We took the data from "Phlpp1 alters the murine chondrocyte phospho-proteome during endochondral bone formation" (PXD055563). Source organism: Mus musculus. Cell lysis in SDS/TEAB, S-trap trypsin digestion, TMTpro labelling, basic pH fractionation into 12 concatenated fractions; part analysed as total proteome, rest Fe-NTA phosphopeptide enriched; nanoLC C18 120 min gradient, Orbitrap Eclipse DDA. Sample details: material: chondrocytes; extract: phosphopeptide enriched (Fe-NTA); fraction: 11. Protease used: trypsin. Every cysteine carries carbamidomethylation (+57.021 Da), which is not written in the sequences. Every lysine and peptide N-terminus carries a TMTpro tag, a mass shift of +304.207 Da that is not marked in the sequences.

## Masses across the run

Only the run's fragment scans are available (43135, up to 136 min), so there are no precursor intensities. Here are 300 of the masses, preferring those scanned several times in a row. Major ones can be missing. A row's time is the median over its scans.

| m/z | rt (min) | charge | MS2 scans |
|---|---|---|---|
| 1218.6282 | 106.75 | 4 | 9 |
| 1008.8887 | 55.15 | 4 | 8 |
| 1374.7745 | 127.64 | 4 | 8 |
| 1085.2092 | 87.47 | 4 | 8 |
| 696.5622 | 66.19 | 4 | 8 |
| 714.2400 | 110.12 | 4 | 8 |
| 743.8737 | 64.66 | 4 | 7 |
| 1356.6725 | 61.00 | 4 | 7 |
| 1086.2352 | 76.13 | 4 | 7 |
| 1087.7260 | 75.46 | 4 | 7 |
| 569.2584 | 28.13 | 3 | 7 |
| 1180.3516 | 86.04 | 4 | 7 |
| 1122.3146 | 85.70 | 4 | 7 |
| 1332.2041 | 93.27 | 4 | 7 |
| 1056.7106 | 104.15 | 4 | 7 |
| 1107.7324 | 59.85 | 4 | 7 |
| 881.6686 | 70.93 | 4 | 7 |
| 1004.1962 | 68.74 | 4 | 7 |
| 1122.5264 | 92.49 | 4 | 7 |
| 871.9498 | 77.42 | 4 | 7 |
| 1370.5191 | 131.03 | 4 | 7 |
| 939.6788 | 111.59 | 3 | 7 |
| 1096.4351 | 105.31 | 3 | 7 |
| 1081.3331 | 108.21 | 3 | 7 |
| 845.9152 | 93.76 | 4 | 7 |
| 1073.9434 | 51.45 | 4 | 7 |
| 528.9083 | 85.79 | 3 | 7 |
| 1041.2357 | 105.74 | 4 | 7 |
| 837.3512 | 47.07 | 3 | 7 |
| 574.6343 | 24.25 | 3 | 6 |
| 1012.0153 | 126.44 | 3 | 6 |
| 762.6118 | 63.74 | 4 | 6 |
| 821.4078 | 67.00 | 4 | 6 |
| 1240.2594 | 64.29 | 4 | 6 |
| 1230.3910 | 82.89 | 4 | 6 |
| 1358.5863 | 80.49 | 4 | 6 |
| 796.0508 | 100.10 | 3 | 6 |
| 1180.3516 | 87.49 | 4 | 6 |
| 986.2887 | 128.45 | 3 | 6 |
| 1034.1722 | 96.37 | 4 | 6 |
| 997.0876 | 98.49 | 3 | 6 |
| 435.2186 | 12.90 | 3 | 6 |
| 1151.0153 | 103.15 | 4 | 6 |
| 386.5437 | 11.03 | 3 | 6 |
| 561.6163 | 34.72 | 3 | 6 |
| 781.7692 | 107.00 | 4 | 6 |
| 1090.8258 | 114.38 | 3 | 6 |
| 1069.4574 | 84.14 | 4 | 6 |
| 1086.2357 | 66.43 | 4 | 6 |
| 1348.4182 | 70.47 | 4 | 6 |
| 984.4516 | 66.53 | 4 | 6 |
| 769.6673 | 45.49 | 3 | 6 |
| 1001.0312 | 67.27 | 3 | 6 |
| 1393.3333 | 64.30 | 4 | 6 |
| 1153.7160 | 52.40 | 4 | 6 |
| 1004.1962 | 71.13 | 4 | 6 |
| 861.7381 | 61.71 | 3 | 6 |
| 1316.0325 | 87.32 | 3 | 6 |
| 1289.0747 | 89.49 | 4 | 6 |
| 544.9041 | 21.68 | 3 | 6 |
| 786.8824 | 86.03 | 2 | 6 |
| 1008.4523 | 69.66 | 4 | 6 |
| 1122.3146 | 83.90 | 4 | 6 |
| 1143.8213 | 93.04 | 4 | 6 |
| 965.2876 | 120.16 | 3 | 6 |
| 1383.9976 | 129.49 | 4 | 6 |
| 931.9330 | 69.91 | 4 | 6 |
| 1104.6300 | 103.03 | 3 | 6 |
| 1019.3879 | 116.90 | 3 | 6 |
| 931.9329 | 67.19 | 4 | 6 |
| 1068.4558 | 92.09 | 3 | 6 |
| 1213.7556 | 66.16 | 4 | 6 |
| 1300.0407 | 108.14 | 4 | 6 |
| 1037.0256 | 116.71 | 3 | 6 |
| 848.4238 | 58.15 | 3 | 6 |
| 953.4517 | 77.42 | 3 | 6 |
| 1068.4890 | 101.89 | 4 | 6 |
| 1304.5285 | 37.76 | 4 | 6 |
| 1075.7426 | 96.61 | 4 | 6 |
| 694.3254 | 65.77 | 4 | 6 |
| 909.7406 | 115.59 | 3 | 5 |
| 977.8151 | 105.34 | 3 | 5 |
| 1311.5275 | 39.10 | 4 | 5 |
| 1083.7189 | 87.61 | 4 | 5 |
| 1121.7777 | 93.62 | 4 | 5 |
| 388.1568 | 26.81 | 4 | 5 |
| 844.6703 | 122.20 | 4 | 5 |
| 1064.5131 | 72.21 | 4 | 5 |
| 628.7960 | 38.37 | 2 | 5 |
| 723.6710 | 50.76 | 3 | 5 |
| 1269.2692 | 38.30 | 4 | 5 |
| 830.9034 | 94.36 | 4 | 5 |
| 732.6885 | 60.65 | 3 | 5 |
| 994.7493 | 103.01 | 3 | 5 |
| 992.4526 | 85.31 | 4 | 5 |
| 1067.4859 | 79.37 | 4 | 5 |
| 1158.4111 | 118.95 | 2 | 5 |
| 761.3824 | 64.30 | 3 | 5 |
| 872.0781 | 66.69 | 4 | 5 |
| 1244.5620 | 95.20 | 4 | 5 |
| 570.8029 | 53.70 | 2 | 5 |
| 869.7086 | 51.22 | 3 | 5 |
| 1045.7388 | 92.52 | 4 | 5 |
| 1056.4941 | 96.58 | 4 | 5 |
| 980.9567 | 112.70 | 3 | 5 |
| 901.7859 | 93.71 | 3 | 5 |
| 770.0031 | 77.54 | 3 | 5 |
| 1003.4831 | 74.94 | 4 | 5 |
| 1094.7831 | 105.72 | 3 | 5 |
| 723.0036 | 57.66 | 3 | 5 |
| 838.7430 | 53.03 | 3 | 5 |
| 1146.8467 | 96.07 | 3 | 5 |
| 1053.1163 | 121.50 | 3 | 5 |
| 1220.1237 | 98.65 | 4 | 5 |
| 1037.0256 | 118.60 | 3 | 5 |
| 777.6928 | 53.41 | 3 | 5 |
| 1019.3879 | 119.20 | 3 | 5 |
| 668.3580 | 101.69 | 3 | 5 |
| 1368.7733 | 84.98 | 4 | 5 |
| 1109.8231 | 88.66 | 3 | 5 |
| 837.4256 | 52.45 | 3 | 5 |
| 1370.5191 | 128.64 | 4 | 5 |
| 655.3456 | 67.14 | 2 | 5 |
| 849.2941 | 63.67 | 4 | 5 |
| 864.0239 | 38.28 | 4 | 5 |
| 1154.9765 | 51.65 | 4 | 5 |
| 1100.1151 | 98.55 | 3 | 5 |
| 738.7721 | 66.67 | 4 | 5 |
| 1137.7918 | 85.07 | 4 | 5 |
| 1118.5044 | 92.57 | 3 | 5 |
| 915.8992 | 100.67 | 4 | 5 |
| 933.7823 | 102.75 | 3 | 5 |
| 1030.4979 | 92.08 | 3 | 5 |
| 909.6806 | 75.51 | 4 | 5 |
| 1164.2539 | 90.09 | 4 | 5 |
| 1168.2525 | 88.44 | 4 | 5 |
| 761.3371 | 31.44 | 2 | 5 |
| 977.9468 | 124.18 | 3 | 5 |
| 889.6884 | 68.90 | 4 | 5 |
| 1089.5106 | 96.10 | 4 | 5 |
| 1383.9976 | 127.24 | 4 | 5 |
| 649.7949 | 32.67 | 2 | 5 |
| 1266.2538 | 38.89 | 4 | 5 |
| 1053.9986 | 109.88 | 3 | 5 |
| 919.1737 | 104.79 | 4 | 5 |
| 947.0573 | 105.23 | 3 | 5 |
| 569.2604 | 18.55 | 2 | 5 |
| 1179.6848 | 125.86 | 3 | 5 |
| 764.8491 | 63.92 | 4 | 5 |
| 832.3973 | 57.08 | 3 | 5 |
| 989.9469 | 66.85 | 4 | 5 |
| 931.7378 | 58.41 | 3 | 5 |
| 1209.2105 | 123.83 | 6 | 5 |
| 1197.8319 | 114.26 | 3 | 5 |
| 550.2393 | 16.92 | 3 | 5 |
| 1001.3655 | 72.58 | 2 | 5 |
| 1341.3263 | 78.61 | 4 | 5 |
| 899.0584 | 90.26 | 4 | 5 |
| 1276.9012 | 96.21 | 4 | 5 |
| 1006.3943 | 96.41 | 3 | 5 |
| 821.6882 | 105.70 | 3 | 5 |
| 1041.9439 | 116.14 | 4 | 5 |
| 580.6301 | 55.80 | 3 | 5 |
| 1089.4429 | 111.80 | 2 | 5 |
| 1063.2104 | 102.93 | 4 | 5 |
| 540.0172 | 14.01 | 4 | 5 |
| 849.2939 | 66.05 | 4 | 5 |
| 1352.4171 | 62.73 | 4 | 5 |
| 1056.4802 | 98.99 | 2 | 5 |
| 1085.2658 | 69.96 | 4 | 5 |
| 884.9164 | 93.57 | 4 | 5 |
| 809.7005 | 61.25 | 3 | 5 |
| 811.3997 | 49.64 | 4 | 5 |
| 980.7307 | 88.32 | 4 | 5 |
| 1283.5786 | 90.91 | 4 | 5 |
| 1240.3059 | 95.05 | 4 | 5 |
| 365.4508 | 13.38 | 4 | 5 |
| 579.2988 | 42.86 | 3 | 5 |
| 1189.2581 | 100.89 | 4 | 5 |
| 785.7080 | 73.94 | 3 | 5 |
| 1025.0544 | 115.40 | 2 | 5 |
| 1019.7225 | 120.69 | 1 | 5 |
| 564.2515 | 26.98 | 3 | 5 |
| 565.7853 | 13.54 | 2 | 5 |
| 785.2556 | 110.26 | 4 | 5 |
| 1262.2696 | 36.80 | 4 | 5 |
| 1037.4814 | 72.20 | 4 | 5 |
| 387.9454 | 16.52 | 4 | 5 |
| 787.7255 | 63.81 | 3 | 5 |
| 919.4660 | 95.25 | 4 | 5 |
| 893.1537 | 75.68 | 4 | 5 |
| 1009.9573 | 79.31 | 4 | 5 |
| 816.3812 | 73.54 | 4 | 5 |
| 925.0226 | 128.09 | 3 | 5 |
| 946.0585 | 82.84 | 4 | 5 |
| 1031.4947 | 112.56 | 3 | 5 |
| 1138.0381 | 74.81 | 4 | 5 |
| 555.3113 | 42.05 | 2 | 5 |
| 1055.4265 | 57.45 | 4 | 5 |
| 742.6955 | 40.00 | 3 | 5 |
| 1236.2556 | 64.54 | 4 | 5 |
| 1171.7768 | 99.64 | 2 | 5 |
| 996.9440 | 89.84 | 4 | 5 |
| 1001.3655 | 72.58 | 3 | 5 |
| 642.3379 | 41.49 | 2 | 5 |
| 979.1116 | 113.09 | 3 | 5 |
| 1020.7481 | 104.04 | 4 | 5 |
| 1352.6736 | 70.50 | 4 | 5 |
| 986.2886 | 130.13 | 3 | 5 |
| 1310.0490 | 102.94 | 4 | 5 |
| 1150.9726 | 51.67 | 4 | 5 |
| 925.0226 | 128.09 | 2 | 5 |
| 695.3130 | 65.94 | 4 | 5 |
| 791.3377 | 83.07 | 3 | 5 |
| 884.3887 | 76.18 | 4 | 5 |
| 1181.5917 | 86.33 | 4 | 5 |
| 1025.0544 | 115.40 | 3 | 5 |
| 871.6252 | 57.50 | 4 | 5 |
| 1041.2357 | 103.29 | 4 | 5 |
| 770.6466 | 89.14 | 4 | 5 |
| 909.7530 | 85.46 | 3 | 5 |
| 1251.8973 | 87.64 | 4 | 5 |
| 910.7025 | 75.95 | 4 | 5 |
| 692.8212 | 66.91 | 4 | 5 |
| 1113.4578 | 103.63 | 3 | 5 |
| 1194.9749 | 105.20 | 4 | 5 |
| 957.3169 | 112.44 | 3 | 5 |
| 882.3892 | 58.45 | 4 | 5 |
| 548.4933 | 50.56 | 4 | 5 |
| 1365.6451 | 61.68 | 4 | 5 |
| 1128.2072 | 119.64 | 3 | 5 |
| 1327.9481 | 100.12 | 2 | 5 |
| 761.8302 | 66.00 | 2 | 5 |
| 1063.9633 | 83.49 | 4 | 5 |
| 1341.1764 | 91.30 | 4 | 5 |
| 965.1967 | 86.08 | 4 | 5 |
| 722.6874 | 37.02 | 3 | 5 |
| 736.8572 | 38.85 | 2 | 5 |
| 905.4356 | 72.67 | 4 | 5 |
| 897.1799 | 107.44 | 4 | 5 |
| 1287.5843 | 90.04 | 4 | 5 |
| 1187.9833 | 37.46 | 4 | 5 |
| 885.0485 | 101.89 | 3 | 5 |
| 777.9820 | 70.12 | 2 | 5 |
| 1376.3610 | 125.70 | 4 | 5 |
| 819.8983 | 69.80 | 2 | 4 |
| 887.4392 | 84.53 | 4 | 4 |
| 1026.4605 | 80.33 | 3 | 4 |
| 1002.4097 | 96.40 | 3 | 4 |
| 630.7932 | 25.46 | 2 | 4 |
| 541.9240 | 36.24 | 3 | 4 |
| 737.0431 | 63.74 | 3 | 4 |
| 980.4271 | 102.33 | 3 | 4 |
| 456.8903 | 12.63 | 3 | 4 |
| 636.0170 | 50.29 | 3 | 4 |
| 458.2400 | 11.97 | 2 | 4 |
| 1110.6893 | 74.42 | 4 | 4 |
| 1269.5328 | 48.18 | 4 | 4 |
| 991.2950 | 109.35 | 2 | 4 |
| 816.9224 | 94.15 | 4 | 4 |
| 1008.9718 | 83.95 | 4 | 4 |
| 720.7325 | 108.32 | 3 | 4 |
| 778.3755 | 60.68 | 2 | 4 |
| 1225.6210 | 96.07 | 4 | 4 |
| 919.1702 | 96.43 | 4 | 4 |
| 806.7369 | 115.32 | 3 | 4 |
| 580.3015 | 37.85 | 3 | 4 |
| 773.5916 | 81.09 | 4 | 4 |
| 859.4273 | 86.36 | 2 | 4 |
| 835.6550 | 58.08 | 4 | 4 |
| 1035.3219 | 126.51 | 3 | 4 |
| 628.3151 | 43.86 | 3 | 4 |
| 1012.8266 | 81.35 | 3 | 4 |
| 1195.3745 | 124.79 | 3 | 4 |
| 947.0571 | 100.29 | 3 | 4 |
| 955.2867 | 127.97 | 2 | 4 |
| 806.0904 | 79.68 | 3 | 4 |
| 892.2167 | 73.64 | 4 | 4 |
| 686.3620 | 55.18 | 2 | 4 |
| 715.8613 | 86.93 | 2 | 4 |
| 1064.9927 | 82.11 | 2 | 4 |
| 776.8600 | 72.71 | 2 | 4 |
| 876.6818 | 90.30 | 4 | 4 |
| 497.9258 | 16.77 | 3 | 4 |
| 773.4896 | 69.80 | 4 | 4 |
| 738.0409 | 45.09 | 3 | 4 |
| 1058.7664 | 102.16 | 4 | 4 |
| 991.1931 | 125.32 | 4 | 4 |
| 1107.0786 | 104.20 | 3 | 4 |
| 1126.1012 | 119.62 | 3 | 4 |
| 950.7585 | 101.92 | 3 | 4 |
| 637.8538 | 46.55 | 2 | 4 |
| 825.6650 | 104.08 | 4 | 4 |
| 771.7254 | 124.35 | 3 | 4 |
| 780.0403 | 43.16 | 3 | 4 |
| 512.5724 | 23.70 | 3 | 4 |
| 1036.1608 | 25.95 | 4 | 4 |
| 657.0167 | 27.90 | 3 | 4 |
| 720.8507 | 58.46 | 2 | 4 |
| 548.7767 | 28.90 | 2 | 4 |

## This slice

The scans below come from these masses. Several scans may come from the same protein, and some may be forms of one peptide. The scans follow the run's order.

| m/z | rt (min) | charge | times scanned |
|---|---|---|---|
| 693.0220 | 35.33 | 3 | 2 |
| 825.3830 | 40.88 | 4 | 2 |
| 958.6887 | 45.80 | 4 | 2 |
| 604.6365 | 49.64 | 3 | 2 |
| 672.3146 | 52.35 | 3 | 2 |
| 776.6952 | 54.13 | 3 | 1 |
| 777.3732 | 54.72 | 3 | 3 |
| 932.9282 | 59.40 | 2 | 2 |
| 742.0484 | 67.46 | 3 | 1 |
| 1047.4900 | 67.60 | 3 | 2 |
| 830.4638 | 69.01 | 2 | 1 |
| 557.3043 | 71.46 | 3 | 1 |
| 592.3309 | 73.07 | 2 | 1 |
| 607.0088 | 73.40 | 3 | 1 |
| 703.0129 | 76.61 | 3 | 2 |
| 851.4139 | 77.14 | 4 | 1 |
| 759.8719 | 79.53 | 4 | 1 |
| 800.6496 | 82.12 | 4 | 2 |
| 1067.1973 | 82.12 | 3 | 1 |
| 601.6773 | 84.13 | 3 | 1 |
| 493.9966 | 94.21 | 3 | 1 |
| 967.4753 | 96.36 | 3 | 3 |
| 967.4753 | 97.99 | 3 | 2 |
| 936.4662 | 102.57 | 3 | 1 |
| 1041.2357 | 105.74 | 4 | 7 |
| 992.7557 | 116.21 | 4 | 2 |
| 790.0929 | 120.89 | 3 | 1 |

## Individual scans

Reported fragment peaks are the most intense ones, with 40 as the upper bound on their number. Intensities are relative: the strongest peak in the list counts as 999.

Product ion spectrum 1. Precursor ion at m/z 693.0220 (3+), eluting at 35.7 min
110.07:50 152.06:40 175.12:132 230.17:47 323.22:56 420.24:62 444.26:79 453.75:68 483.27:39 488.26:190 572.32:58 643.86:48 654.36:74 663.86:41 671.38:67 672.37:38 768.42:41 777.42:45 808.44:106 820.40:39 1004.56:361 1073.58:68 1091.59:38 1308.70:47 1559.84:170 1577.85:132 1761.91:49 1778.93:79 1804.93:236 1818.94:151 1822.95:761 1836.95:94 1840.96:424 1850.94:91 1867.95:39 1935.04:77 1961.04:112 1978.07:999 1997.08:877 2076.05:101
Proposed sequence: DTTQRS(+79.97)PVHVQPTAR - very likely, 95%
Protein: AHNAK nucleoprotein 2 (Ahnak2, A0A7N9VR94)
Ions assigned:
immonium H 110.07
y(1) 175.12
b(1) 420.24
y(4) 444.26
b(5)^2 453.75
b(6)-H3PO4^2 488.26
y(5) 572.32
y(6)-NH3 654.36
y(6) 671.38
b(11)-H3PO4^2 768.42
y(7) 808.44
y(14)-H2O^2 820.40
y(9) 1004.56
y(10)-H3PO4 1073.58
b(9)-H3PO4 1308.70
y(14)-H3PO4 1559.84

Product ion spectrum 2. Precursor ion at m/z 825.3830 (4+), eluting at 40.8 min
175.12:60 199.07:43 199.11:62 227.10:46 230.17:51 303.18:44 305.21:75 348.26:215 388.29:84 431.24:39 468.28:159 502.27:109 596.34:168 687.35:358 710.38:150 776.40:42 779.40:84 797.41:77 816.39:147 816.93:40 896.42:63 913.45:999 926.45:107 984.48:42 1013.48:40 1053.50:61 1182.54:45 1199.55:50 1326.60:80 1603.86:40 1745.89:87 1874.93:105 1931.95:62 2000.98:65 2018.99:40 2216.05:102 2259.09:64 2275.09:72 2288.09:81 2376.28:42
Proposed sequence: YQNSESGEKNEGSES(+79.97)APEGQAQQR - very likely, 95%
Protein: Y-box-binding protein 1 (Ybx1, P62960)
Ions assigned:
y(1) 175.12
int(PE-CO) 199.11
int(PE) 227.10
y(2) 303.18
tag ion 305.21
y(3) 431.24
b(1) 468.28
y(4) 502.27
b(2) 596.34
y(6) 687.35
b(3) 710.38
b(4)-H2O 779.40
b(4) 797.41
y(7) 816.39
y(8)-NH3 896.42
y(8) 913.45
b(5) 926.45
y(9) 984.48
b(6) 1013.48
y(10)-H3PO4 1053.50
b(8) 1199.55
y(13)-H3PO4 1326.60
b(10) 1745.89
b(11) 1874.93
b(12) 1931.95
b(13)-H2O 2000.98
b(13) 2018.99
y(19)-H3PO4 2275.09
b(16)-H3PO4 2288.09

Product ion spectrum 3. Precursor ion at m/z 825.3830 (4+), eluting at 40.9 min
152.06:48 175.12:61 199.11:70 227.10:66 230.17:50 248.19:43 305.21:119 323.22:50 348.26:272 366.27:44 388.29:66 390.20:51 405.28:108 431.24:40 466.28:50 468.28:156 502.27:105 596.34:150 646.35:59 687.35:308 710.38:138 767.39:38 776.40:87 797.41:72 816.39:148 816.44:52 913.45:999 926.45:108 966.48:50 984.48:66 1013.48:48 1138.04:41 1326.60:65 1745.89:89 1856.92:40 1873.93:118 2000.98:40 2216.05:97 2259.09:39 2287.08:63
The same precursor as scan 2 and at about the same time. The peaks in common include scan 2's b(10), y(1), y(3), y(4), y(6), y(7), y(8) and y(9).
Proposed sequence: YQNSESGEKNEGSES(+79.97)APEGQAQQR - toss-up, 50%; YQNSESGEKNEGS(+79.97)ESAPEGQAQQR - toss-up, 45%
Too few site-determining ions to place the modification firmly.
Protein: Y-box-binding protein 1 (Ybx1, P62960)
Ions assigned for the leading candidate:
y(1) 175.12
int(PE-CO) 199.11
int(PE) 227.10
tag ion 305.21
y(3) 431.24
b(1) 468.28
y(4) 502.27
b(2) 596.34
y(6) 687.35
b(3) 710.38
b(4) 797.41
y(7) 816.39
y(8) 913.45
b(5) 926.45
b(12)^2 966.48
y(9) 984.48
b(6) 1013.48
y(19)-H3PO4^2 1138.04
y(13)-H3PO4 1326.60
b(10) 1745.89
b(11)-H2O 1856.92
b(13)-H2O 2000.98

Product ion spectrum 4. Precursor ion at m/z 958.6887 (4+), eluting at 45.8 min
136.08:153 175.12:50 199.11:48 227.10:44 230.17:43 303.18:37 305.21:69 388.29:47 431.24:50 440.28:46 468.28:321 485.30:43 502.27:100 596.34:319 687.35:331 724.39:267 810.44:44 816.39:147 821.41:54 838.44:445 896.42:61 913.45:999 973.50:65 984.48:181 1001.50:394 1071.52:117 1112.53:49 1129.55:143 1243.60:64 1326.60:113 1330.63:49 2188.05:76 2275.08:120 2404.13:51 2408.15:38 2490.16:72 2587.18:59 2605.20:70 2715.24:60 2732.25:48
Relative to scan 2, this peptide measures about 533.22 Da heavier. Recurring here: that scan's y(1), y(2), y(3), y(4), y(6), y(7), y(8) and y(9). Shifted by that mass: scan 2's b(3) to 1243.60 (b(7) here), b(4) to 1330.63 (b(8) here), b(11) to 2408.15 (b(15) here).
Proposed sequence: YQQNYQNSESGEKNEGS(+79.97)ESAPEGQAQQR - very likely, 90%
Protein: Y-box-binding protein 1 (Ybx1, P62960)
Ions assigned:
immonium Y 136.08
y(1) 175.12
int(PE-CO) 199.11
int(PE) 227.10
y(2) 303.18
tag ion 305.21
y(3) 431.24
a(1) 440.28
b(1) 468.28
y(4) 502.27
b(2) 596.34
y(6) 687.35
b(3) 724.39
a(4) 810.44
y(7) 816.39
b(4)-NH3 821.41
b(4) 838.44
y(8)-NH3 896.42
y(8) 913.45
a(5) 973.50
y(9) 984.48
b(5) 1001.50
y(10) 1071.52
b(6)-NH3 1112.53
b(6) 1129.55
b(7) 1243.60
y(13)-H3PO4 1326.60
b(8) 1330.63
y(18)-H3PO4 2188.05
y(19)-H3PO4 2275.08
y(20)-H3PO4 2404.13
b(15) 2408.15
y(22)-H3PO4 2605.20

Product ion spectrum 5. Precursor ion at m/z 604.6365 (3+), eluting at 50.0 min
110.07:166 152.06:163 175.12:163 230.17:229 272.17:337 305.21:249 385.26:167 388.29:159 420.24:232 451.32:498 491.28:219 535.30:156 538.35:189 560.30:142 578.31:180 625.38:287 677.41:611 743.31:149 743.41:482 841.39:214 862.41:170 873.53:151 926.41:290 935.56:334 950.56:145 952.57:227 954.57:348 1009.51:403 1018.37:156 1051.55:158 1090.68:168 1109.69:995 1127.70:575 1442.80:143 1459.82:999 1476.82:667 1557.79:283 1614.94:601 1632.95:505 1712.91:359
Proposed sequence: S(+79.97)GSRS(+79.97)PVPEK - toss-up, 45%; SGS(+79.97)RS(+79.97)PVPEK - long shot, 30%; S(+79.97)GS(+79.97)RSPVPEK - long shot, 10%
Too few site-determining ions to place the modification firmly.
Protein: Serine/arginine-rich splicing factor 5 (Srsf5, O35326)
Ions assigned for the leading candidate:
tag ion 305.21
y(1) 451.32
y(3) 677.41
b(5)-H3PO4 841.39
y(5) 873.53

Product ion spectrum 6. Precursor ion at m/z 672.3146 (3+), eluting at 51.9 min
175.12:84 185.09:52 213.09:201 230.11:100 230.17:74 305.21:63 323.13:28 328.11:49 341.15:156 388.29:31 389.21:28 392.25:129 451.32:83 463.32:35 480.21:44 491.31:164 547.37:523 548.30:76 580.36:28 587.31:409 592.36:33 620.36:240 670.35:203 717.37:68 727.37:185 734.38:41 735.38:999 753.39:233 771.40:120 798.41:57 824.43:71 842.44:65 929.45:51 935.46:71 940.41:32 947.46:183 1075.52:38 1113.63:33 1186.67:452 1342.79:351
Proposed sequence: SVEDPDQATT(+79.97)PTDVR - near certain, 98%
Protein: G1/S-specific cyclin-D2 (Ccnd2, P30280)
Ions assigned:
y(1) 175.12
int(DP-CO) 185.09
int(DP) 213.09
tag ion 305.21
int(DPD) 328.11
int(PDQ) 341.15
y(3) 389.21
b(1) 392.25
a(2) 463.32
b(2) 491.31
y(5) 587.31
a(3) 592.36
b(3) 620.36
y(6)-H3PO4 670.35
b(4)-H2O 717.37
b(4) 735.38
y(7)-H3PO4 771.40
y(8)-H3PO4 842.44
b(6)-H2O 929.45
y(8) 940.41
b(6) 947.46
b(7) 1075.52

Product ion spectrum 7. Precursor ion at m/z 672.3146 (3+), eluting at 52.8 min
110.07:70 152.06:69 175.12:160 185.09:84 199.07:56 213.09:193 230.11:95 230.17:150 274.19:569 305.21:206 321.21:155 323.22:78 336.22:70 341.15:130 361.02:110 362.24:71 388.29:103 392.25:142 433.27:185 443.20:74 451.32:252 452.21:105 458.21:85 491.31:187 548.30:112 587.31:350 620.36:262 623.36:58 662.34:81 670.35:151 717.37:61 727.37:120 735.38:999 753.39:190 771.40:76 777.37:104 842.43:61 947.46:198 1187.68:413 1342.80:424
The same precursor as scan 6. Recurring here: that scan's b(1), b(2), b(3), b(4), b(6), y(1) and y(5).
Proposed sequence: SVEDPDQATT(+79.97)PTDVR - near certain, 98%
Protein: G1/S-specific cyclin-D2 (Ccnd2, P30280)
Ions assigned:
y(1) 175.12
int(DP-CO) 185.09
int(DP) 213.09
y(2) 274.19
tag ion 305.21
int(PDQ) 341.15
b(1) 392.25
b(2) 491.31
y(5) 587.31
b(3) 620.36
y(6)-H3PO4 670.35
b(4)-H2O 717.37
b(4) 735.38
y(7)-H3PO4 771.40
y(8)-H3PO4 842.43
b(6) 947.46

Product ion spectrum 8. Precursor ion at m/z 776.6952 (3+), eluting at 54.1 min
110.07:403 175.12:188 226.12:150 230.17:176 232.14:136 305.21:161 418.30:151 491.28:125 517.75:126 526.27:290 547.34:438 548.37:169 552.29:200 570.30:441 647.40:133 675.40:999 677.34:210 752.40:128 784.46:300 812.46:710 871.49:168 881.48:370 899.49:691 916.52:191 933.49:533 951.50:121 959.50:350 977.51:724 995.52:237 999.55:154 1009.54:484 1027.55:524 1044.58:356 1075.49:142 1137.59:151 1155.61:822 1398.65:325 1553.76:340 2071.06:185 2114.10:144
Proposed sequence: LEQHSQQPQLS(+79.97)PATS(+79.97)GR - likely, 80%; LEQHSQQPQLS(+79.97)PAT(+79.97)SGR - long shot, 15%
Too few site-determining ions to place the modification firmly.
Protein: Torsin-1A-interacting protein 1 (Tor1aip1, Q921T2)
Ions assigned for the leading candidate:
immonium H 110.07
y(1) 175.12
int(QP) 226.12
y(2) 232.14
tag ion 305.21
b(1) 418.30
b(2) 547.34
y(6)-H3PO4 570.30
a(3) 647.40
b(3) 675.40
a(4) 784.46
b(4) 812.46
a(5) 871.49
b(5)-H2O 881.48
b(5) 899.49
a(6) 999.55
b(6)-H2O 1009.54
b(6) 1027.55
y(10)-H3PO4 1075.49
b(7)-H2O 1137.59
b(7) 1155.61

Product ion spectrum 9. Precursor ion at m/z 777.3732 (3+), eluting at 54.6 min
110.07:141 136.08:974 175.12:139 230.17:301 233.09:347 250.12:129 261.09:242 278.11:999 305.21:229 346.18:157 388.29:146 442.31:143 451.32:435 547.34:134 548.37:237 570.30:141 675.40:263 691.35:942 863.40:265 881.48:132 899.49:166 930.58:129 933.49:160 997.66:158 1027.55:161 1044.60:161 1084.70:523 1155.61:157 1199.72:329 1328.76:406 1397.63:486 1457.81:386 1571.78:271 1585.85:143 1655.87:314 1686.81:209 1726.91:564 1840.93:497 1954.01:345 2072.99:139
Proposed sequence: LEQHSQQPQLS(+79.97)PATS(+79.97)GR at M+2 - toss-up, 45%; LEQHSQQPQLS(+79.97)PAT(+79.97)SGR at M+2 - long shot, 25%; anything else - long shot, 30%
Too few site-determining ions to place the modification firmly.
Protein: Torsin-1A-interacting protein 1 (Tor1aip1, Q921T2), if the peptide is right
Ions assigned for the leading candidate:
immonium H 110.07
y(1) 175.12
tag ion 305.21
b(2) 547.34
y(6)-H3PO4 570.30
b(3) 675.40
b(5)-H2O 881.48
b(5) 899.49
b(6) 1027.55
b(7) 1155.61

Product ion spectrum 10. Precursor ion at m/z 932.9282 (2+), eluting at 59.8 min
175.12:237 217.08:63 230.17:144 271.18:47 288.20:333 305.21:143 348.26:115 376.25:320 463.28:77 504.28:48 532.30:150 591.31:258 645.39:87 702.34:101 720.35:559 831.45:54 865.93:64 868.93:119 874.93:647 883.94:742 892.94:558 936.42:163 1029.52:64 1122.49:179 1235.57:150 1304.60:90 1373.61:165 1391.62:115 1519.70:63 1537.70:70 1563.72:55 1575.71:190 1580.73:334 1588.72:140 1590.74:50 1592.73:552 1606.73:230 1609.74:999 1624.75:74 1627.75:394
Proposed sequence: ASS(+79.97)LGETDESSELR - near certain, 99%
Protein: Serine/threonine-protein kinase N2 (Pkn2, Q8BWW9)
Ions assigned:
y(1) 175.12
int(TD) 217.08
y(2)-NH3 271.18
y(2) 288.20
tag ion 305.21
a(1) 348.26
b(1) 376.25
b(2) 463.28
y(4) 504.28
b(3)-H3PO4 532.30
y(5) 591.31
b(4)-H3PO4 645.39
y(6)-H2O 702.34
y(6) 720.35
b(6)-H3PO4 831.45
precursor-H3PO4^2 883.94
y(8) 936.42
y(10) 1122.49
y(11) 1235.57
y(12)-H3PO4 1304.60
y(13)-H3PO4 1391.62

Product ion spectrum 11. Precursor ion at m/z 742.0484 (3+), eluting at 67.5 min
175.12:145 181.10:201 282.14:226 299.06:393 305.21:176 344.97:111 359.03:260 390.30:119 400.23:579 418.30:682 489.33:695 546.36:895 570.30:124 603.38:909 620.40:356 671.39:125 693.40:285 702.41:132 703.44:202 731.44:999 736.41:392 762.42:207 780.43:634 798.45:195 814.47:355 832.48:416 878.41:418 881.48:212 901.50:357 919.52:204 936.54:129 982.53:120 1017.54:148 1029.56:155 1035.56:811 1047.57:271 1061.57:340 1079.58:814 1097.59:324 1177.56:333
Proposed sequence: LAGGQTSQPTTPLTS(+79.97)PQR - very likely, 90%; LAGGQTSQPTTPLT(+79.97)SPQR - long shot, 10%
Too few site-determining ions to place the modification firmly.
Protein: Ubiquitin conjugation factor E4 B (Ube4b, Q9ES00)
Ions assigned for the leading candidate:
y(1) 175.12
tag ion 305.21
a(1) 390.30
y(3) 400.23
b(1) 418.30
b(2) 489.33
b(3) 546.36
y(5)-H3PO4 570.30
b(4) 603.38
a(5) 703.44
b(5) 731.44
y(7)-H3PO4 780.43
b(6)-H2O 814.47
b(6) 832.48
y(7) 878.41
y(8)-H3PO4 881.48
b(7)-H2O 901.50
b(7) 919.52
y(9)-H3PO4 982.53
b(8)-H2O 1029.56
b(8) 1047.57
y(10)-H3PO4 1079.58
y(10) 1177.56

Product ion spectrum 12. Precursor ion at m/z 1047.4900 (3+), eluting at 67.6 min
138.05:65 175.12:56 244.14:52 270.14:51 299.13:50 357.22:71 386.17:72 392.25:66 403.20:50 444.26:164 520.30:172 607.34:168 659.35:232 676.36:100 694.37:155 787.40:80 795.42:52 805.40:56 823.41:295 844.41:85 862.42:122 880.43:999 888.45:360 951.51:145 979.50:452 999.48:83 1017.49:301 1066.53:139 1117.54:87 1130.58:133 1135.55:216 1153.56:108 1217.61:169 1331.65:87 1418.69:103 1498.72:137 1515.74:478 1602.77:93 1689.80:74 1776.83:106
Proposed sequence: SQSSEGVSSLSSSPSNSLETQSQSLS(+79.97)R - near certain, 98%
Protein: Ubiquitin conjugation factor E4 B (Ube4b, Q9ES00)
Ions assigned:
y(1) 175.12
y(2)-H3PO4 244.14
int(PSN) 299.13
y(3)-H3PO4 357.22
int(SPSN) 386.17
b(1) 392.25
y(4)-H3PO4 444.26
b(2) 520.30
b(3) 607.34
y(6)-H3PO4 659.35
b(4)-H2O 676.36
b(4) 694.37
y(7)-H3PO4 787.40
a(5) 795.42
b(5)-H2O 805.40
b(5) 823.41
b(6)-H2O 862.42
b(6) 880.43
y(8)-H3PO4 888.45
a(7) 951.51
b(7) 979.50
y(9)-H3PO4 1017.49
b(8) 1066.53
y(10)-H3PO4 1130.58
b(9)-H2O 1135.55
b(9) 1153.56
y(11)-H3PO4 1217.61
y(12)-H3PO4 1331.65
y(13)-H3PO4 1418.69
y(14)-H3PO4 1515.74
y(15)-H3PO4 1602.77
y(16)-H3PO4 1689.80
y(17)-H3PO4 1776.83

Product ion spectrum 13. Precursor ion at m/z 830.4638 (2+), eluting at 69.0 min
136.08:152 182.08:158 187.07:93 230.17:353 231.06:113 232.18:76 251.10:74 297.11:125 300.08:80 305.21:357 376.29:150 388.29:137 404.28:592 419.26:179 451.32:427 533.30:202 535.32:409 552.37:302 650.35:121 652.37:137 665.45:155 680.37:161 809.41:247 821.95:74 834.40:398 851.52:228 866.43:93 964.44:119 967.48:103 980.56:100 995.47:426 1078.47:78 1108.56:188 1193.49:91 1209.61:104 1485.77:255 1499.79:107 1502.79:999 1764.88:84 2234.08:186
Proposed sequence: NNFEGEITK - near certain, 99%
Protein: Protein disulfide-isomerase (P4hb, P09103)
Ions assigned:
tag ion 305.21
b(1) 419.26
y(1) 451.32
b(2) 533.30
y(2) 552.37
a(3) 652.37
y(3) 665.45
b(3) 680.37
b(4) 809.41
precursor-NH3^2 821.95
y(5) 851.52
b(5) 866.43
a(6) 967.48
y(6) 980.56
b(6) 995.47
b(7) 1108.56
b(8) 1209.61

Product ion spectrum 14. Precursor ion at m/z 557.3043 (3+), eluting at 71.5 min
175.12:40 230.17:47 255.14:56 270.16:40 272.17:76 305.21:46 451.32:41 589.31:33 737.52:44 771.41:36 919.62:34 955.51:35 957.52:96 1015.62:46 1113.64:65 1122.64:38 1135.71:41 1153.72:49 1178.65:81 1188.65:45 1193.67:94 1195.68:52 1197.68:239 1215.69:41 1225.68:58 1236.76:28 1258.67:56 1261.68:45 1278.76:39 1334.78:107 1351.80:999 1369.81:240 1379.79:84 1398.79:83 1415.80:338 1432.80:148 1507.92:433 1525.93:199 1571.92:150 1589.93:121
Proposed sequence: KLSFS(+79.97)M(+15.99)PR - toss-up, 55%; KLS(+79.97)FSM(+15.99)PR - long shot, 35%
Too few site-determining ions to place the modification firmly.
Protein: AHNAK nucleoprotein 2 (Ahnak2, A0A7N9VR94)
Ions assigned for the leading candidate:
y(1) 175.12
y(2)-NH3 255.14
y(2) 272.17
tag ion 305.21
b(1) 737.52
b(3)-H2O 919.62
b(5)-H3PO4 1153.72

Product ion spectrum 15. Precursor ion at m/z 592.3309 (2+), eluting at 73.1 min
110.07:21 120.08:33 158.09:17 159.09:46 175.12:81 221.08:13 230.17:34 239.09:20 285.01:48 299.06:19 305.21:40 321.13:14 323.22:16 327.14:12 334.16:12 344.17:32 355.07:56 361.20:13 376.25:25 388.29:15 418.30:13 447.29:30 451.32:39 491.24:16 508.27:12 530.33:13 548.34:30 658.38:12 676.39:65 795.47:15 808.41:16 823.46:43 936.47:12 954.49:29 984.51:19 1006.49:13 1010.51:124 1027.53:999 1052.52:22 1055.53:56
Proposed sequence: AATQFWR - near certain, 99%
Protein: Protein disulfide-isomerase A4 (Pdia4, P08003)
Ions assigned:
immonium F 120.08
y(1)-NH3 158.09
immonium W 159.09
y(1) 175.12
tag ion 305.21
y(2)-NH3 344.17
y(2) 361.20
b(1) 376.25
b(2) 447.29
y(3)-NH3 491.24
y(3) 508.27
b(3)-H2O 530.33
b(3) 548.34
b(4)-H2O 658.38
b(4) 676.39
a(5) 795.47
y(6) 808.41
b(5) 823.46

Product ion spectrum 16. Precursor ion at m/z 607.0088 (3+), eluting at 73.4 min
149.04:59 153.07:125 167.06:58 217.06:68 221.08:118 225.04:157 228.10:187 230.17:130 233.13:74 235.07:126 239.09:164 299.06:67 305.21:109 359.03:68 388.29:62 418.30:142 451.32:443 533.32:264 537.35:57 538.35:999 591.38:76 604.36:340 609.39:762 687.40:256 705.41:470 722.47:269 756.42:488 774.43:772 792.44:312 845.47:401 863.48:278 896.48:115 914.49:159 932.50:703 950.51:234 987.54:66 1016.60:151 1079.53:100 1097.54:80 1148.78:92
Proposed sequence: IDATSASM(+15.99)LASK - near certain, 99%
Protein: Protein disulfide-isomerase A4 (Pdia4, P08003)
Ions assigned:
int(SM(+15.99)-H2O) 217.06
int(SM(+15.99)) 235.07
tag ion 305.21
b(1) 418.30
y(1) 451.32
b(2) 533.32
y(2) 538.35
y(3)-H2O 591.38
b(3) 604.36
y(3) 609.39
b(4)-H2O 687.40
b(4) 705.41
y(4) 722.47
b(5)-H2O 774.43
b(5) 792.44
b(6)-H2O 845.47
b(6) 863.48
b(7)-H2O 932.50
b(7) 950.51
b(8)-H2O 1079.53
b(8) 1097.54

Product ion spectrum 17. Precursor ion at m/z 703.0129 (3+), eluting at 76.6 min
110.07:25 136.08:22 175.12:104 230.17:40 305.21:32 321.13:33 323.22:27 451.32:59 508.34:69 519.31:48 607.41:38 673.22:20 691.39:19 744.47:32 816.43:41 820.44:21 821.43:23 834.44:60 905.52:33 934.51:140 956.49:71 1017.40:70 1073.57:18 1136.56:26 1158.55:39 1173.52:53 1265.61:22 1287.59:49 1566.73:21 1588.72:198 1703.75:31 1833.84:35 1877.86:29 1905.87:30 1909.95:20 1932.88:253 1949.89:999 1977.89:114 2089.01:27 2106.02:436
Proposed sequence: VDATEESDLAQQYGVR with a sodium ion in place of a proton (+21.982 Da); the site is not settled - very likely, 90%
Protein: Protein disulfide-isomerase (P4hb, P09103)
Ions assigned:
immonium Y 136.08
y(1) 175.12
tag ion 305.21
b(2) 519.31
b(4) 691.39
b(5) 820.44
y(7) 821.43
y(8) 934.51
y(10) 1158.55
b(8) 1173.52
y(11) 1287.59
y(14) 1588.72
y(15) 1703.75
b(14) 1833.84

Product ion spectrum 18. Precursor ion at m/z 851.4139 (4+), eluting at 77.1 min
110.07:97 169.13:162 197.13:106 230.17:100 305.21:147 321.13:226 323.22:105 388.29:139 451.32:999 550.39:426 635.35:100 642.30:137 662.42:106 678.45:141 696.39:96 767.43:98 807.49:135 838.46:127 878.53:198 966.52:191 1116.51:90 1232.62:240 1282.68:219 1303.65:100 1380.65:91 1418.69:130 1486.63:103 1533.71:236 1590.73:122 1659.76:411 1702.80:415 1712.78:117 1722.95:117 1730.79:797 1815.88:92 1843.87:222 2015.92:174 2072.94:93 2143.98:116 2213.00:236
Proposed sequence: YEVAAQHEADDGS(+79.97)ALGDGASPVAEQVK - toss-up, 60%; YEVAAQHEADDGSALGDGAS(+79.97)PVAEQVK - long shot, 35%
Too few site-determining ions to place the modification firmly.
Protein: Y+L amino acid transporter 1 (Slc7a7, Q9Z1K8)
Ions assigned for the leading candidate:
immonium H 110.07
int(PV-CO) 169.13
int(PV) 197.13
tag ion 305.21
y(1) 451.32
y(2) 550.39
y(3) 678.45
b(3) 696.39
b(4) 767.43
y(4) 807.49
b(5) 838.46
y(5) 878.53
b(6) 966.52
b(8) 1232.62
b(9) 1303.65
b(10) 1418.69
b(11) 1533.71
b(12) 1590.73
b(13)-H3PO4 1659.76
b(14)-H3PO4 1730.79
b(15)-H3PO4 1843.87
b(17)-H3PO4 2015.92
b(18)-H3PO4 2072.94
b(19)-H3PO4 2143.98

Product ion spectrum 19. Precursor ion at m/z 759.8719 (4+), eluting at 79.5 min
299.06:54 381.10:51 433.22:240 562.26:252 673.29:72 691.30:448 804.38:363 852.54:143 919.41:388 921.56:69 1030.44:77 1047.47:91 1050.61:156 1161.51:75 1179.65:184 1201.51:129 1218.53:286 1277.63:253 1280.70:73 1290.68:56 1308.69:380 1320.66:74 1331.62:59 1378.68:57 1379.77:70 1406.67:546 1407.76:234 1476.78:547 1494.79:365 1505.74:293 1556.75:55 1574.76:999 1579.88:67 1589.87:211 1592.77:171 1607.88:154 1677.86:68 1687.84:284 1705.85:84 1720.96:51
Proposed sequence: KDS(+79.97)EEEVSLLGNQDIEEGNSR - near certain, 99%
Protein: V-type proton ATPase 116 kDa subunit a 2 (Atp6v0a2, P15920)
Ions assigned:
y(4) 433.22
y(5) 562.26
y(6)-H2O 673.29
y(6) 691.30
y(7) 804.38
b(2) 852.54
y(8) 919.41
b(3)-H3PO4 921.56
y(9)-NH3 1030.44
y(9) 1047.47
b(4)-H3PO4 1050.61
y(10) 1161.51
b(5)-H3PO4 1179.65
y(11)-NH3 1201.51
y(11) 1218.53
b(5) 1277.63
b(6)-H3PO4 1308.69
y(12) 1331.62
a(6) 1378.68
b(6) 1406.67
b(7)-H3PO4 1407.76
b(8)-H3PO4 1494.79
b(7) 1505.74
b(8)-H2O 1574.76
b(8) 1592.77
b(9)-H3PO4 1607.88
a(9) 1677.86
b(9)-H2O 1687.84
b(9) 1705.85
b(10)-H3PO4 1720.96

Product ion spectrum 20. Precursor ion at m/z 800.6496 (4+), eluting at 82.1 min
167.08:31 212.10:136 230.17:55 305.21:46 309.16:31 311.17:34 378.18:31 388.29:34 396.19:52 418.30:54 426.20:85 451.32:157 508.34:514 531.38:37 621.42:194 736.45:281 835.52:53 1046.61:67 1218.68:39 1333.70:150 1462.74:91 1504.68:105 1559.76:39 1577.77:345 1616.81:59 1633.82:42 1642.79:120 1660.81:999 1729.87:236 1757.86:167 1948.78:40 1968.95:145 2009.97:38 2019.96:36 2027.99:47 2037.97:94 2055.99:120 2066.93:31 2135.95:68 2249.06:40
Proposed sequence: LLNSTNRDDEDT(+79.97)PPNSPNVDLGK - very likely, 85%; LLNSTNRDDEDTPPNS(+79.97)PNVDLGK - long shot, 15%
Too few site-determining ions to place the modification firmly.
Protein: FYVE, RhoGEF and PH domain-containing protein 1 (Fgd1, P52734)
Ions assigned for the leading candidate:
int(PN) 212.10
tag ion 305.21
int(PPN) 309.16
int(PNV) 311.17
int(PPNS) 396.19
b(1) 418.30
int(PNVD) 426.20
y(1) 451.32
y(2) 508.34
b(2) 531.38
y(3) 621.42
y(4) 736.45
y(5) 835.52
y(7) 1046.61
b(8) 1218.68
b(9) 1333.70
b(10) 1462.74
b(11)-H2O 1559.76
b(11) 1577.77
b(12)-H3PO4 1660.81
b(13)-H3PO4 1757.86
b(15)-H3PO4 1968.95
b(16)-H3PO4 2055.99
b(15) 2066.93
b(16)-H2O 2135.95

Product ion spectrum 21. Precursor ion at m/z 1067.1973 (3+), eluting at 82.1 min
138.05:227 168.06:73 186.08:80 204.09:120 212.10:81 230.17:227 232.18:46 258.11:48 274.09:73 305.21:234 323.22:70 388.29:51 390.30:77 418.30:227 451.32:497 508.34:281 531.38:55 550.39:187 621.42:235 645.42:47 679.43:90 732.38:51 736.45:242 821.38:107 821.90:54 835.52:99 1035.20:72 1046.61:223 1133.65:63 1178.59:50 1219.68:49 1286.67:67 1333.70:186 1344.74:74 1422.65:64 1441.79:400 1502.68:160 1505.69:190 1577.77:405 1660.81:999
Same neutral mass as scan 20, in a different charge state and at about the same time. Shared peaks include scan 20's b(9), b(11), y(1), y(2), y(3), y(4), y(5) and y(7).
Proposed sequence: LLNSTNRDDEDT(+79.97)PPNSPNVDLGK - near certain, 98%
Protein: FYVE, RhoGEF and PH domain-containing protein 1 (Fgd1, P52734)
Ions assigned:
int(PN) 212.10
tag ion 305.21
a(1) 390.30
b(1) 418.30
y(1) 451.32
y(2) 508.34
b(2) 531.38
y(3) 621.42
b(3) 645.42
y(4) 736.45
y(5) 835.52
y(7) 1046.61
y(8) 1133.65
b(9) 1333.70
y(10) 1344.74
y(11) 1441.79
b(11) 1577.77
b(12)-H3PO4 1660.81

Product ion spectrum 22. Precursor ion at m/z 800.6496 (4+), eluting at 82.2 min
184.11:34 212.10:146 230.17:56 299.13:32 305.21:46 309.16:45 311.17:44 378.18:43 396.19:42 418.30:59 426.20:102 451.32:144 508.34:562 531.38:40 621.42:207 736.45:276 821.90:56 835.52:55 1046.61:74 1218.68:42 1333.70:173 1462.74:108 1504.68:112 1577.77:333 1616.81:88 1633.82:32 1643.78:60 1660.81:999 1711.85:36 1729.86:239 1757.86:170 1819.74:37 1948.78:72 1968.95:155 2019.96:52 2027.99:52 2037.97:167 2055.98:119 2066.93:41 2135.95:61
Same precursor as scan 20 and at about the same time. Recurring here: that scan's b(11), b(15), y(1), y(2), y(3), y(4), y(5) and y(7).
Proposed sequence: LLNSTNRDDEDT(+79.97)PPNSPNVDLGK - likely, 80%; LLNSTNRDDEDTPPNS(+79.97)PNVDLGK - long shot, 20%
Too few site-determining ions to place the modification firmly.
Protein: FYVE, RhoGEF and PH domain-containing protein 1 (Fgd1, P52734)
Ions assigned for the leading candidate:
int(PN-CO) 184.11
int(PN) 212.10
int(PNS) 299.13
tag ion 305.21
int(PPN) 309.16
int(PNV) 311.17
int(PPNS) 396.19
b(1) 418.30
int(PNVD) 426.20
y(1) 451.32
y(2) 508.34
b(2) 531.38
y(3) 621.42
y(4) 736.45
y(5) 835.52
y(7) 1046.61
b(8) 1218.68
b(9) 1333.70
b(10) 1462.74
b(11) 1577.77
b(12)-H3PO4 1660.81
b(13)-H3PO4 1757.86
b(15)-H3PO4 1968.95
b(16)-H3PO4 2055.98
b(15) 2066.93
b(16)-H2O 2135.95

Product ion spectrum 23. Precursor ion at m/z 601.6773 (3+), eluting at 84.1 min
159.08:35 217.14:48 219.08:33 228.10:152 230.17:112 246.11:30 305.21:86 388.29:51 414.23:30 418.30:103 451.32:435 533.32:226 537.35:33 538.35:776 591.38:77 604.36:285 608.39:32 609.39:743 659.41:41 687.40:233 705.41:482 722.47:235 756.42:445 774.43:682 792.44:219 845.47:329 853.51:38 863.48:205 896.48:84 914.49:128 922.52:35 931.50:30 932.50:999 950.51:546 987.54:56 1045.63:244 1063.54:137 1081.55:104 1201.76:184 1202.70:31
Against scan 16, the neutral mass is about 15.99 Da lighter. Shared peaks include that scan's b(4), b(5), b(6), b(7), y(1), y(2), y(3) and y(4). Moved by the same mass: that scan's b(8) to 1081.55.
Proposed sequence: IDATSASMLASK - near certain, 99%
Protein: Protein disulfide-isomerase A4 (Pdia4, P08003)
Ions assigned:
int(SA) 159.08
int(SM) 219.08
int(SAS-H2O) 228.10
int(SAS) 246.11
tag ion 305.21
b(1) 418.30
y(1) 451.32
b(2) 533.32
y(2) 538.35
y(3)-H2O 591.38
b(3) 604.36
y(3) 609.39
b(4)-H2O 687.40
b(4) 705.41
y(4) 722.47
b(5)-H2O 774.43
b(5) 792.44
b(6)-H2O 845.47
y(5) 853.51
b(6) 863.48
a(7) 922.52
b(7)-H2O 932.50
b(7) 950.51
b(8)-H2O 1063.54
b(8) 1081.55

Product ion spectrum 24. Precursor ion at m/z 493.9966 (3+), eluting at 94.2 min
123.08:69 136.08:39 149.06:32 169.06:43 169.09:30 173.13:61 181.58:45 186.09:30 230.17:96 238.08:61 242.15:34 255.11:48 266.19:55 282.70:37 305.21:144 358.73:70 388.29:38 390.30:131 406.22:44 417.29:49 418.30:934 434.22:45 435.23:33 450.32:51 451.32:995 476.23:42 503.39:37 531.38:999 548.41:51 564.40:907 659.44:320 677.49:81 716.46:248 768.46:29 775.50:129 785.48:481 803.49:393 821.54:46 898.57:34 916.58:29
Proposed sequence: LIQGSILK - near certain, 99%
Protein: Proliferating cell nuclear antigen (Pcna, P17918)
Ions assigned:
int(QG) 186.09
int(IQ) 242.15
y(2)^2 282.70
tag ion 305.21
a(1) 390.30
b(1) 418.30
y(1) 451.32
a(2) 503.39
b(2) 531.38
y(2) 564.40
b(3) 659.44
y(3) 677.49
b(4) 716.46
a(5) 775.50
b(5)-H2O 785.48
b(5) 803.49
y(5) 821.54
b(6)-H2O 898.57
b(6) 916.58

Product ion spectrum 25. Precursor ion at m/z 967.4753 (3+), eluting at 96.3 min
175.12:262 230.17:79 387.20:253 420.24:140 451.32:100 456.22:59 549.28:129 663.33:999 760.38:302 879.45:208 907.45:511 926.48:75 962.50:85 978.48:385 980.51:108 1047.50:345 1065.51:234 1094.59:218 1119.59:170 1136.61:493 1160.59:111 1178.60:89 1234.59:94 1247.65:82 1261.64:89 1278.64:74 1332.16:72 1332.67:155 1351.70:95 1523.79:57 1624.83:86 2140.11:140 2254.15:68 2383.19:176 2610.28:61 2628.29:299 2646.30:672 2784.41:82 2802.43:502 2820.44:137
Proposed sequence: DENPFASLTATSQPIATAARS(+79.97)PDR - very likely, 95%
Protein: Ubiquitin conjugation factor E4 B (Ube4b, Q9ES00)
Ions assigned:
y(1) 175.12
y(3) 387.20
b(1) 420.24
y(4)-H3PO4 456.22
b(2) 549.28
b(3) 663.33
b(4) 760.38
a(5) 879.45
b(5) 907.45
y(9)-H3PO4 926.48
b(6) 978.48
b(7)-H2O 1047.50
b(7) 1065.51
y(11)-H3PO4 1136.61
b(8)-H2O 1160.59
b(8) 1178.60
y(11) 1234.59
b(9)-H2O 1261.64
b(10)-H2O 1332.67
y(13)-H3PO4 1351.70
y(15)-H3PO4 1523.79
y(16)-H3PO4 1624.83
y(21)-H3PO4 2140.11
y(22)-H3PO4 2254.15
y(23)-H3PO4 2383.19

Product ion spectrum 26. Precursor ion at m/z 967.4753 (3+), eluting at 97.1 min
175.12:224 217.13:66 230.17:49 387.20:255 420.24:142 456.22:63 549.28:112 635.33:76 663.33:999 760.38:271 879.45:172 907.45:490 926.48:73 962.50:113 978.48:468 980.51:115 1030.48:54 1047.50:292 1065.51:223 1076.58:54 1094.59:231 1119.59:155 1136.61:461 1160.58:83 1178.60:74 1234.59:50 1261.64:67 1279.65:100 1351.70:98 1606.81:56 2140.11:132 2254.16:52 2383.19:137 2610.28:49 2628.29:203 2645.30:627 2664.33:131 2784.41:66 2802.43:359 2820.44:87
Same precursor as scan 25. The peaks in common include that scan's b(4), b(5), b(6), b(7), b(8), y(1), y(3) and y(11).
Proposed sequence: DENPFASLTATSQPIATAARS(+79.97)PDR - very likely, 95%
Protein: Ubiquitin conjugation factor E4 B (Ube4b, Q9ES00)
Ions assigned:
y(1) 175.12
y(3) 387.20
b(1) 420.24
y(4)-H3PO4 456.22
b(2) 549.28
a(3) 635.33
b(3) 663.33
b(4) 760.38
a(5) 879.45
b(5) 907.45
y(9)-H3PO4 926.48
b(6) 978.48
b(7)-H2O 1047.50
b(7) 1065.51
y(11)-H3PO4 1136.61
b(8)-H2O 1160.58
b(8) 1178.60
y(11) 1234.59
b(9)-H2O 1261.64
b(9) 1279.65
y(13)-H3PO4 1351.70
y(21)-H3PO4 2140.11
y(22)-H3PO4 2254.16
y(23)-H3PO4 2383.19

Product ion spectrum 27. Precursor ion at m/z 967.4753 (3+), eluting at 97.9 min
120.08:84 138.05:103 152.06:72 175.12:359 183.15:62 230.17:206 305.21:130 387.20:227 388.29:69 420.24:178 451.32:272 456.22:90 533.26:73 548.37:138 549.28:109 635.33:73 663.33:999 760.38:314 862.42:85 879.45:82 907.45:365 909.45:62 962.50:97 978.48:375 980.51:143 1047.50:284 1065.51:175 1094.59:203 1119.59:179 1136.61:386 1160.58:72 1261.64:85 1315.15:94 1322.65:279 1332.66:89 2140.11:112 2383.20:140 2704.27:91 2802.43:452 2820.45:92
Same precursor as scan 25, but 2 min later. The peaks in common include scan 25's b(2), b(3), b(4), b(5), b(6), b(7), y(1) and y(3).
Proposed sequence: DENPFASLTATSQPIATAARS(+79.97)PDR - very likely, 85%; anything else - long shot, 15%
Protein: Ubiquitin conjugation factor E4 B (Ube4b, Q9ES00)
Ions assigned:
immonium F 120.08
y(1) 175.12
tag ion 305.21
y(3) 387.20
b(1) 420.24
y(4)-H3PO4 456.22
b(2) 549.28
a(3) 635.33
b(3) 663.33
b(4) 760.38
a(5) 879.45
b(5) 907.45
y(17)-H2O^2 909.45
b(6) 978.48
b(7)-H2O 1047.50
b(7) 1065.51
y(11)-H3PO4 1136.61
b(8)-H2O 1160.58
b(9)-H2O 1261.64
b(10)-H2O 1332.66
y(21)-H3PO4 2140.11
y(23)-H3PO4 2383.20

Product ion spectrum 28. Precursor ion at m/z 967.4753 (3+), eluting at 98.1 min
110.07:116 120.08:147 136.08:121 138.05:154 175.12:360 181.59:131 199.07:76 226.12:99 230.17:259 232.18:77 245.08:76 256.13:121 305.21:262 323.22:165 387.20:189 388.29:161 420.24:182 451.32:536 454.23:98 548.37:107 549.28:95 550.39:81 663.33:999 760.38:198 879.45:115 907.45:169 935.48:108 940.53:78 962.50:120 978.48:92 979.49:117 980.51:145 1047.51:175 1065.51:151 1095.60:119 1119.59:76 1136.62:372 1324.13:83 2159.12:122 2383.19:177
The same precursor as scan 25, but 2 min later. The peaks in common include that scan's b(2), b(3), b(4), b(5), b(6), b(7), y(1) and y(3).
Proposed sequence: DENPFASLTATSQPIATAARS(+79.97)PDR - likely, 80%; DENPFASLTATSQPIAT(+79.97)AARSPDR - long shot, 5%; anything else - long shot, 15%
Too few site-determining ions to place the modification firmly.
Protein: Ubiquitin conjugation factor E4 B (Ube4b, Q9ES00)
Ions assigned for the leading candidate:
immonium F 120.08
y(1) 175.12
int(QP) 226.12
tag ion 305.21
y(3) 387.20
b(1) 420.24
b(2) 549.28
b(3) 663.33
b(4) 760.38
a(5) 879.45
b(5) 907.45
b(6) 978.48
b(7)-H2O 1047.51
b(7) 1065.51
y(11)-H3PO4 1136.62
y(23)-H3PO4 2383.19

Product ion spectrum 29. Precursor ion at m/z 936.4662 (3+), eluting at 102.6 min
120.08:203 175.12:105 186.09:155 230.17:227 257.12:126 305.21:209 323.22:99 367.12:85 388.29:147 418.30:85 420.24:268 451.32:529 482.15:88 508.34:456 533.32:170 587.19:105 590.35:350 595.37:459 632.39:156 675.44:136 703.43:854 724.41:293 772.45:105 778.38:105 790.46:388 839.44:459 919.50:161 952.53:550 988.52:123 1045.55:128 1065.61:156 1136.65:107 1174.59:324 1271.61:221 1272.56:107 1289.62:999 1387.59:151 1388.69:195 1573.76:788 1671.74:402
Proposed sequence: DLGLSES(+79.97)GEDVNAAILDESGK - near certain, 99%
Protein: Protein disulfide-isomerase A4 (Pdia4, P08003)
Ions assigned:
int(NA) 186.09
int(NAA) 257.12
tag ion 305.21
b(1) 420.24
y(1) 451.32
y(2) 508.34
b(2) 533.32
b(3) 590.35
y(3) 595.37
a(4) 675.44
b(4) 703.43
y(4) 724.41
b(5)-H2O 772.45
b(5) 790.46
y(5) 839.44
b(6) 919.50
y(6) 952.53
b(7)-H3PO4 988.52
b(8)-H3PO4 1045.55
y(7) 1065.61
y(8) 1136.65
b(9)-H3PO4 1174.59
b(9) 1272.56
b(10)-H3PO4 1289.62
b(10) 1387.59
b(11)-H3PO4 1388.69
b(13)-H3PO4 1573.76
b(13) 1671.74

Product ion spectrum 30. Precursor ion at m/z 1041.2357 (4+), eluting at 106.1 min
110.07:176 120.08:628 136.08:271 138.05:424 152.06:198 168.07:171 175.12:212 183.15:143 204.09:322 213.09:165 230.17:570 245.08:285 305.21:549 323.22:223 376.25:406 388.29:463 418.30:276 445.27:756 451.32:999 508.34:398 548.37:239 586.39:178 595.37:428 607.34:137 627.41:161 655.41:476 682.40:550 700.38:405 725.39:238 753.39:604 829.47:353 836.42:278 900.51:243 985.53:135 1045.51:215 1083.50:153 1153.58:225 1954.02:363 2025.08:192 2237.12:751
Proposed sequence: no reliable match

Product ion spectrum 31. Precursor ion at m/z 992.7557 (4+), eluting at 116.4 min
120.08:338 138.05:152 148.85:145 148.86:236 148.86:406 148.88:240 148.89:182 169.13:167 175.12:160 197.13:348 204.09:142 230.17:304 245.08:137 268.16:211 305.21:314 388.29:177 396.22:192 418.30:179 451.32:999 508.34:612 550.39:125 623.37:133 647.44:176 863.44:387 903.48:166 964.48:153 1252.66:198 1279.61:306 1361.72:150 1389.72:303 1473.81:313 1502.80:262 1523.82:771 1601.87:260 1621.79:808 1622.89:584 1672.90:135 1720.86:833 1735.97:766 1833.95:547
Proposed sequence: no peptide assigned

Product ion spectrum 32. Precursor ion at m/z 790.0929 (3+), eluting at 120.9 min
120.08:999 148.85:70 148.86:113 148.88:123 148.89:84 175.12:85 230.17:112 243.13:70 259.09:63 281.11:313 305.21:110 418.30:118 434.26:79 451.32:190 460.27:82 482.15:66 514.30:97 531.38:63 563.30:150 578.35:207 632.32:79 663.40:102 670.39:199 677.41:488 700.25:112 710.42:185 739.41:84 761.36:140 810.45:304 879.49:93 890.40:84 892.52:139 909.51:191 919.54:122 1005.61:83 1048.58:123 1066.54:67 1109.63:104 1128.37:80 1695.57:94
Proposed sequence: SSVVIEELSLVAS(+79.97)PTLSPR - near certain, 98%
Protein: Serine/threonine-protein kinase N2 (Pkn2, Q8BWW9)
Ions assigned:
y(1) 175.12
tag ion 305.21
b(3) 578.35
y(6) 670.39
b(4) 677.41
y(7)-H3PO4 739.41
y(8)-H3PO4 810.45
y(9)-H3PO4 909.51
b(6) 919.54
b(7) 1048.58
y(11)-H3PO4 1109.63

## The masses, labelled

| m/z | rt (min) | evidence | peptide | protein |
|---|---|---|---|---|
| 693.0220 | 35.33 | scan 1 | DTTQRS(+79.97)PVHVQPTAR | Ahnak2 |
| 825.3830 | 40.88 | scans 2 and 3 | YQNSESGEKNEGSES(+79.97)APEGQAQQR | Ybx1 |
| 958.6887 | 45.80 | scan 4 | YQQNYQNSESGEKNEGS(+79.97)ESAPEGQAQQR | Ybx1 |
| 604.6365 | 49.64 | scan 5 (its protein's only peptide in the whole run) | S(+79.97)GSRS(+79.97)PVPEK (site uncertain) | Srsf5 (rests on one peptide) |
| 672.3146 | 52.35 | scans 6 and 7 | SVEDPDQATT(+79.97)PTDVR | Ccnd2 |
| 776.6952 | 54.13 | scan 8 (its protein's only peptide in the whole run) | LEQHSQQPQLS(+79.97)PATS(+79.97)GR (site uncertain) | Tor1aip1 (rests on one peptide) |
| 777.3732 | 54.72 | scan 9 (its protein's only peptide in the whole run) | LEQHSQQPQLS(+79.97)PATS(+79.97)GR at M+2 (only a guess) | Tor1aip1, if the peptide is right (rests on one peptide) |
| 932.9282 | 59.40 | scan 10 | ASS(+79.97)LGETDESSELR | Pkn2 |
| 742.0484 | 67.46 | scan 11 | LAGGQTSQPTTPLTS(+79.97)PQR (site uncertain) | Ube4b |
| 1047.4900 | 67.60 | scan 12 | SQSSEGVSSLSSSPSNSLETQSQSLS(+79.97)R | Ube4b |
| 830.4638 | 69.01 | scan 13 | NNFEGEITK | P4hb |
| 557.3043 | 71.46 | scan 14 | KLSFS(+79.97)M(+15.99)PR (site uncertain) | Ahnak2 |
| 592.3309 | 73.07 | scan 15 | AATQFWR | Pdia4 |
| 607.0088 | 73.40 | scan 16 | IDATSASM(+15.99)LASK | Pdia4 |
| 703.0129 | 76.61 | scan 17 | VDATEESDLAQQYGVR with a sodium ion in place of a proton (+21.982 Da) (unlocalised) | P4hb |
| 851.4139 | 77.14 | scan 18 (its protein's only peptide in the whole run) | YEVAAQHEADDGS(+79.97)ALGDGASPVAEQVK (site uncertain) | Slc7a7 (rests on one peptide) |
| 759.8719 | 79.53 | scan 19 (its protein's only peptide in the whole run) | KDS(+79.97)EEEVSLLGNQDIEEGNSR | Atp6v0a2 (rests on one peptide) |
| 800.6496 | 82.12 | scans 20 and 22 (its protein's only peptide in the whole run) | LLNSTNRDDEDT(+79.97)PPNSPNVDLGK (site uncertain) | Fgd1 (rests on one peptide) |
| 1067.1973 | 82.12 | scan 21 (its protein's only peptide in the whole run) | LLNSTNRDDEDT(+79.97)PPNSPNVDLGK | Fgd1 (rests on one peptide) |
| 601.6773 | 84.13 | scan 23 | IDATSASMLASK | Pdia4 |
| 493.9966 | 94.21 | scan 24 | LIQGSILK | Pcna |
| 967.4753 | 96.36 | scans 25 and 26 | DENPFASLTATSQPIATAARS(+79.97)PDR | Ube4b |
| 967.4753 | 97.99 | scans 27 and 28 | DENPFASLTATSQPIATAARS(+79.97)PDR | Ube4b |
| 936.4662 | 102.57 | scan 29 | DLGLSES(+79.97)GEDVNAAILDESGK | Pdia4 |
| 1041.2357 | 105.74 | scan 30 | unlabelled | - |
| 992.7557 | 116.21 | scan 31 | unlabelled | - |
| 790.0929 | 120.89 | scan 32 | SSVVIEELSLVAS(+79.97)PTLSPR | Pkn2 |

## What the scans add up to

- Scans 1 and 14: 2 peptides of AHNAK nucleoprotein 2 (Ahnak2, A0A7N9VR94). These scans cover residues 2764-2771 and 3378-3392 of its 3501 residues.
- Scans 2, 3 and 4: 2 peptides of Y-box-binding protein 1 (Ybx1, P62960). These scans cover residues 156-183 of its 322 residues.
- Scans 10 and 32: 2 peptides of Serine/threonine-protein kinase N2 (Pkn2, Q8BWW9). These scans cover residues 289-307 and 580-593 of its 983 residues.
- Scans 11, 12, 25, 26, 27 and 28: 3 peptides of Ubiquitin conjugation factor E4 B (Ube4b, Q9ES00). These scans cover residues 17-34, 76-102 and 218-241 of its 1173 residues.
- Scans 13 and 17: 2 peptides of Protein disulfide-isomerase (P4hb, P09103). These scans cover residues 84-99 and 216-224 of its 509 residues.
- Scans 15, 16, 23 and 29: 3 peptides of Protein disulfide-isomerase A4 (Pdia4, P08003). These scans cover residues 113-124, 422-428 and 457-477 of its 638 residues.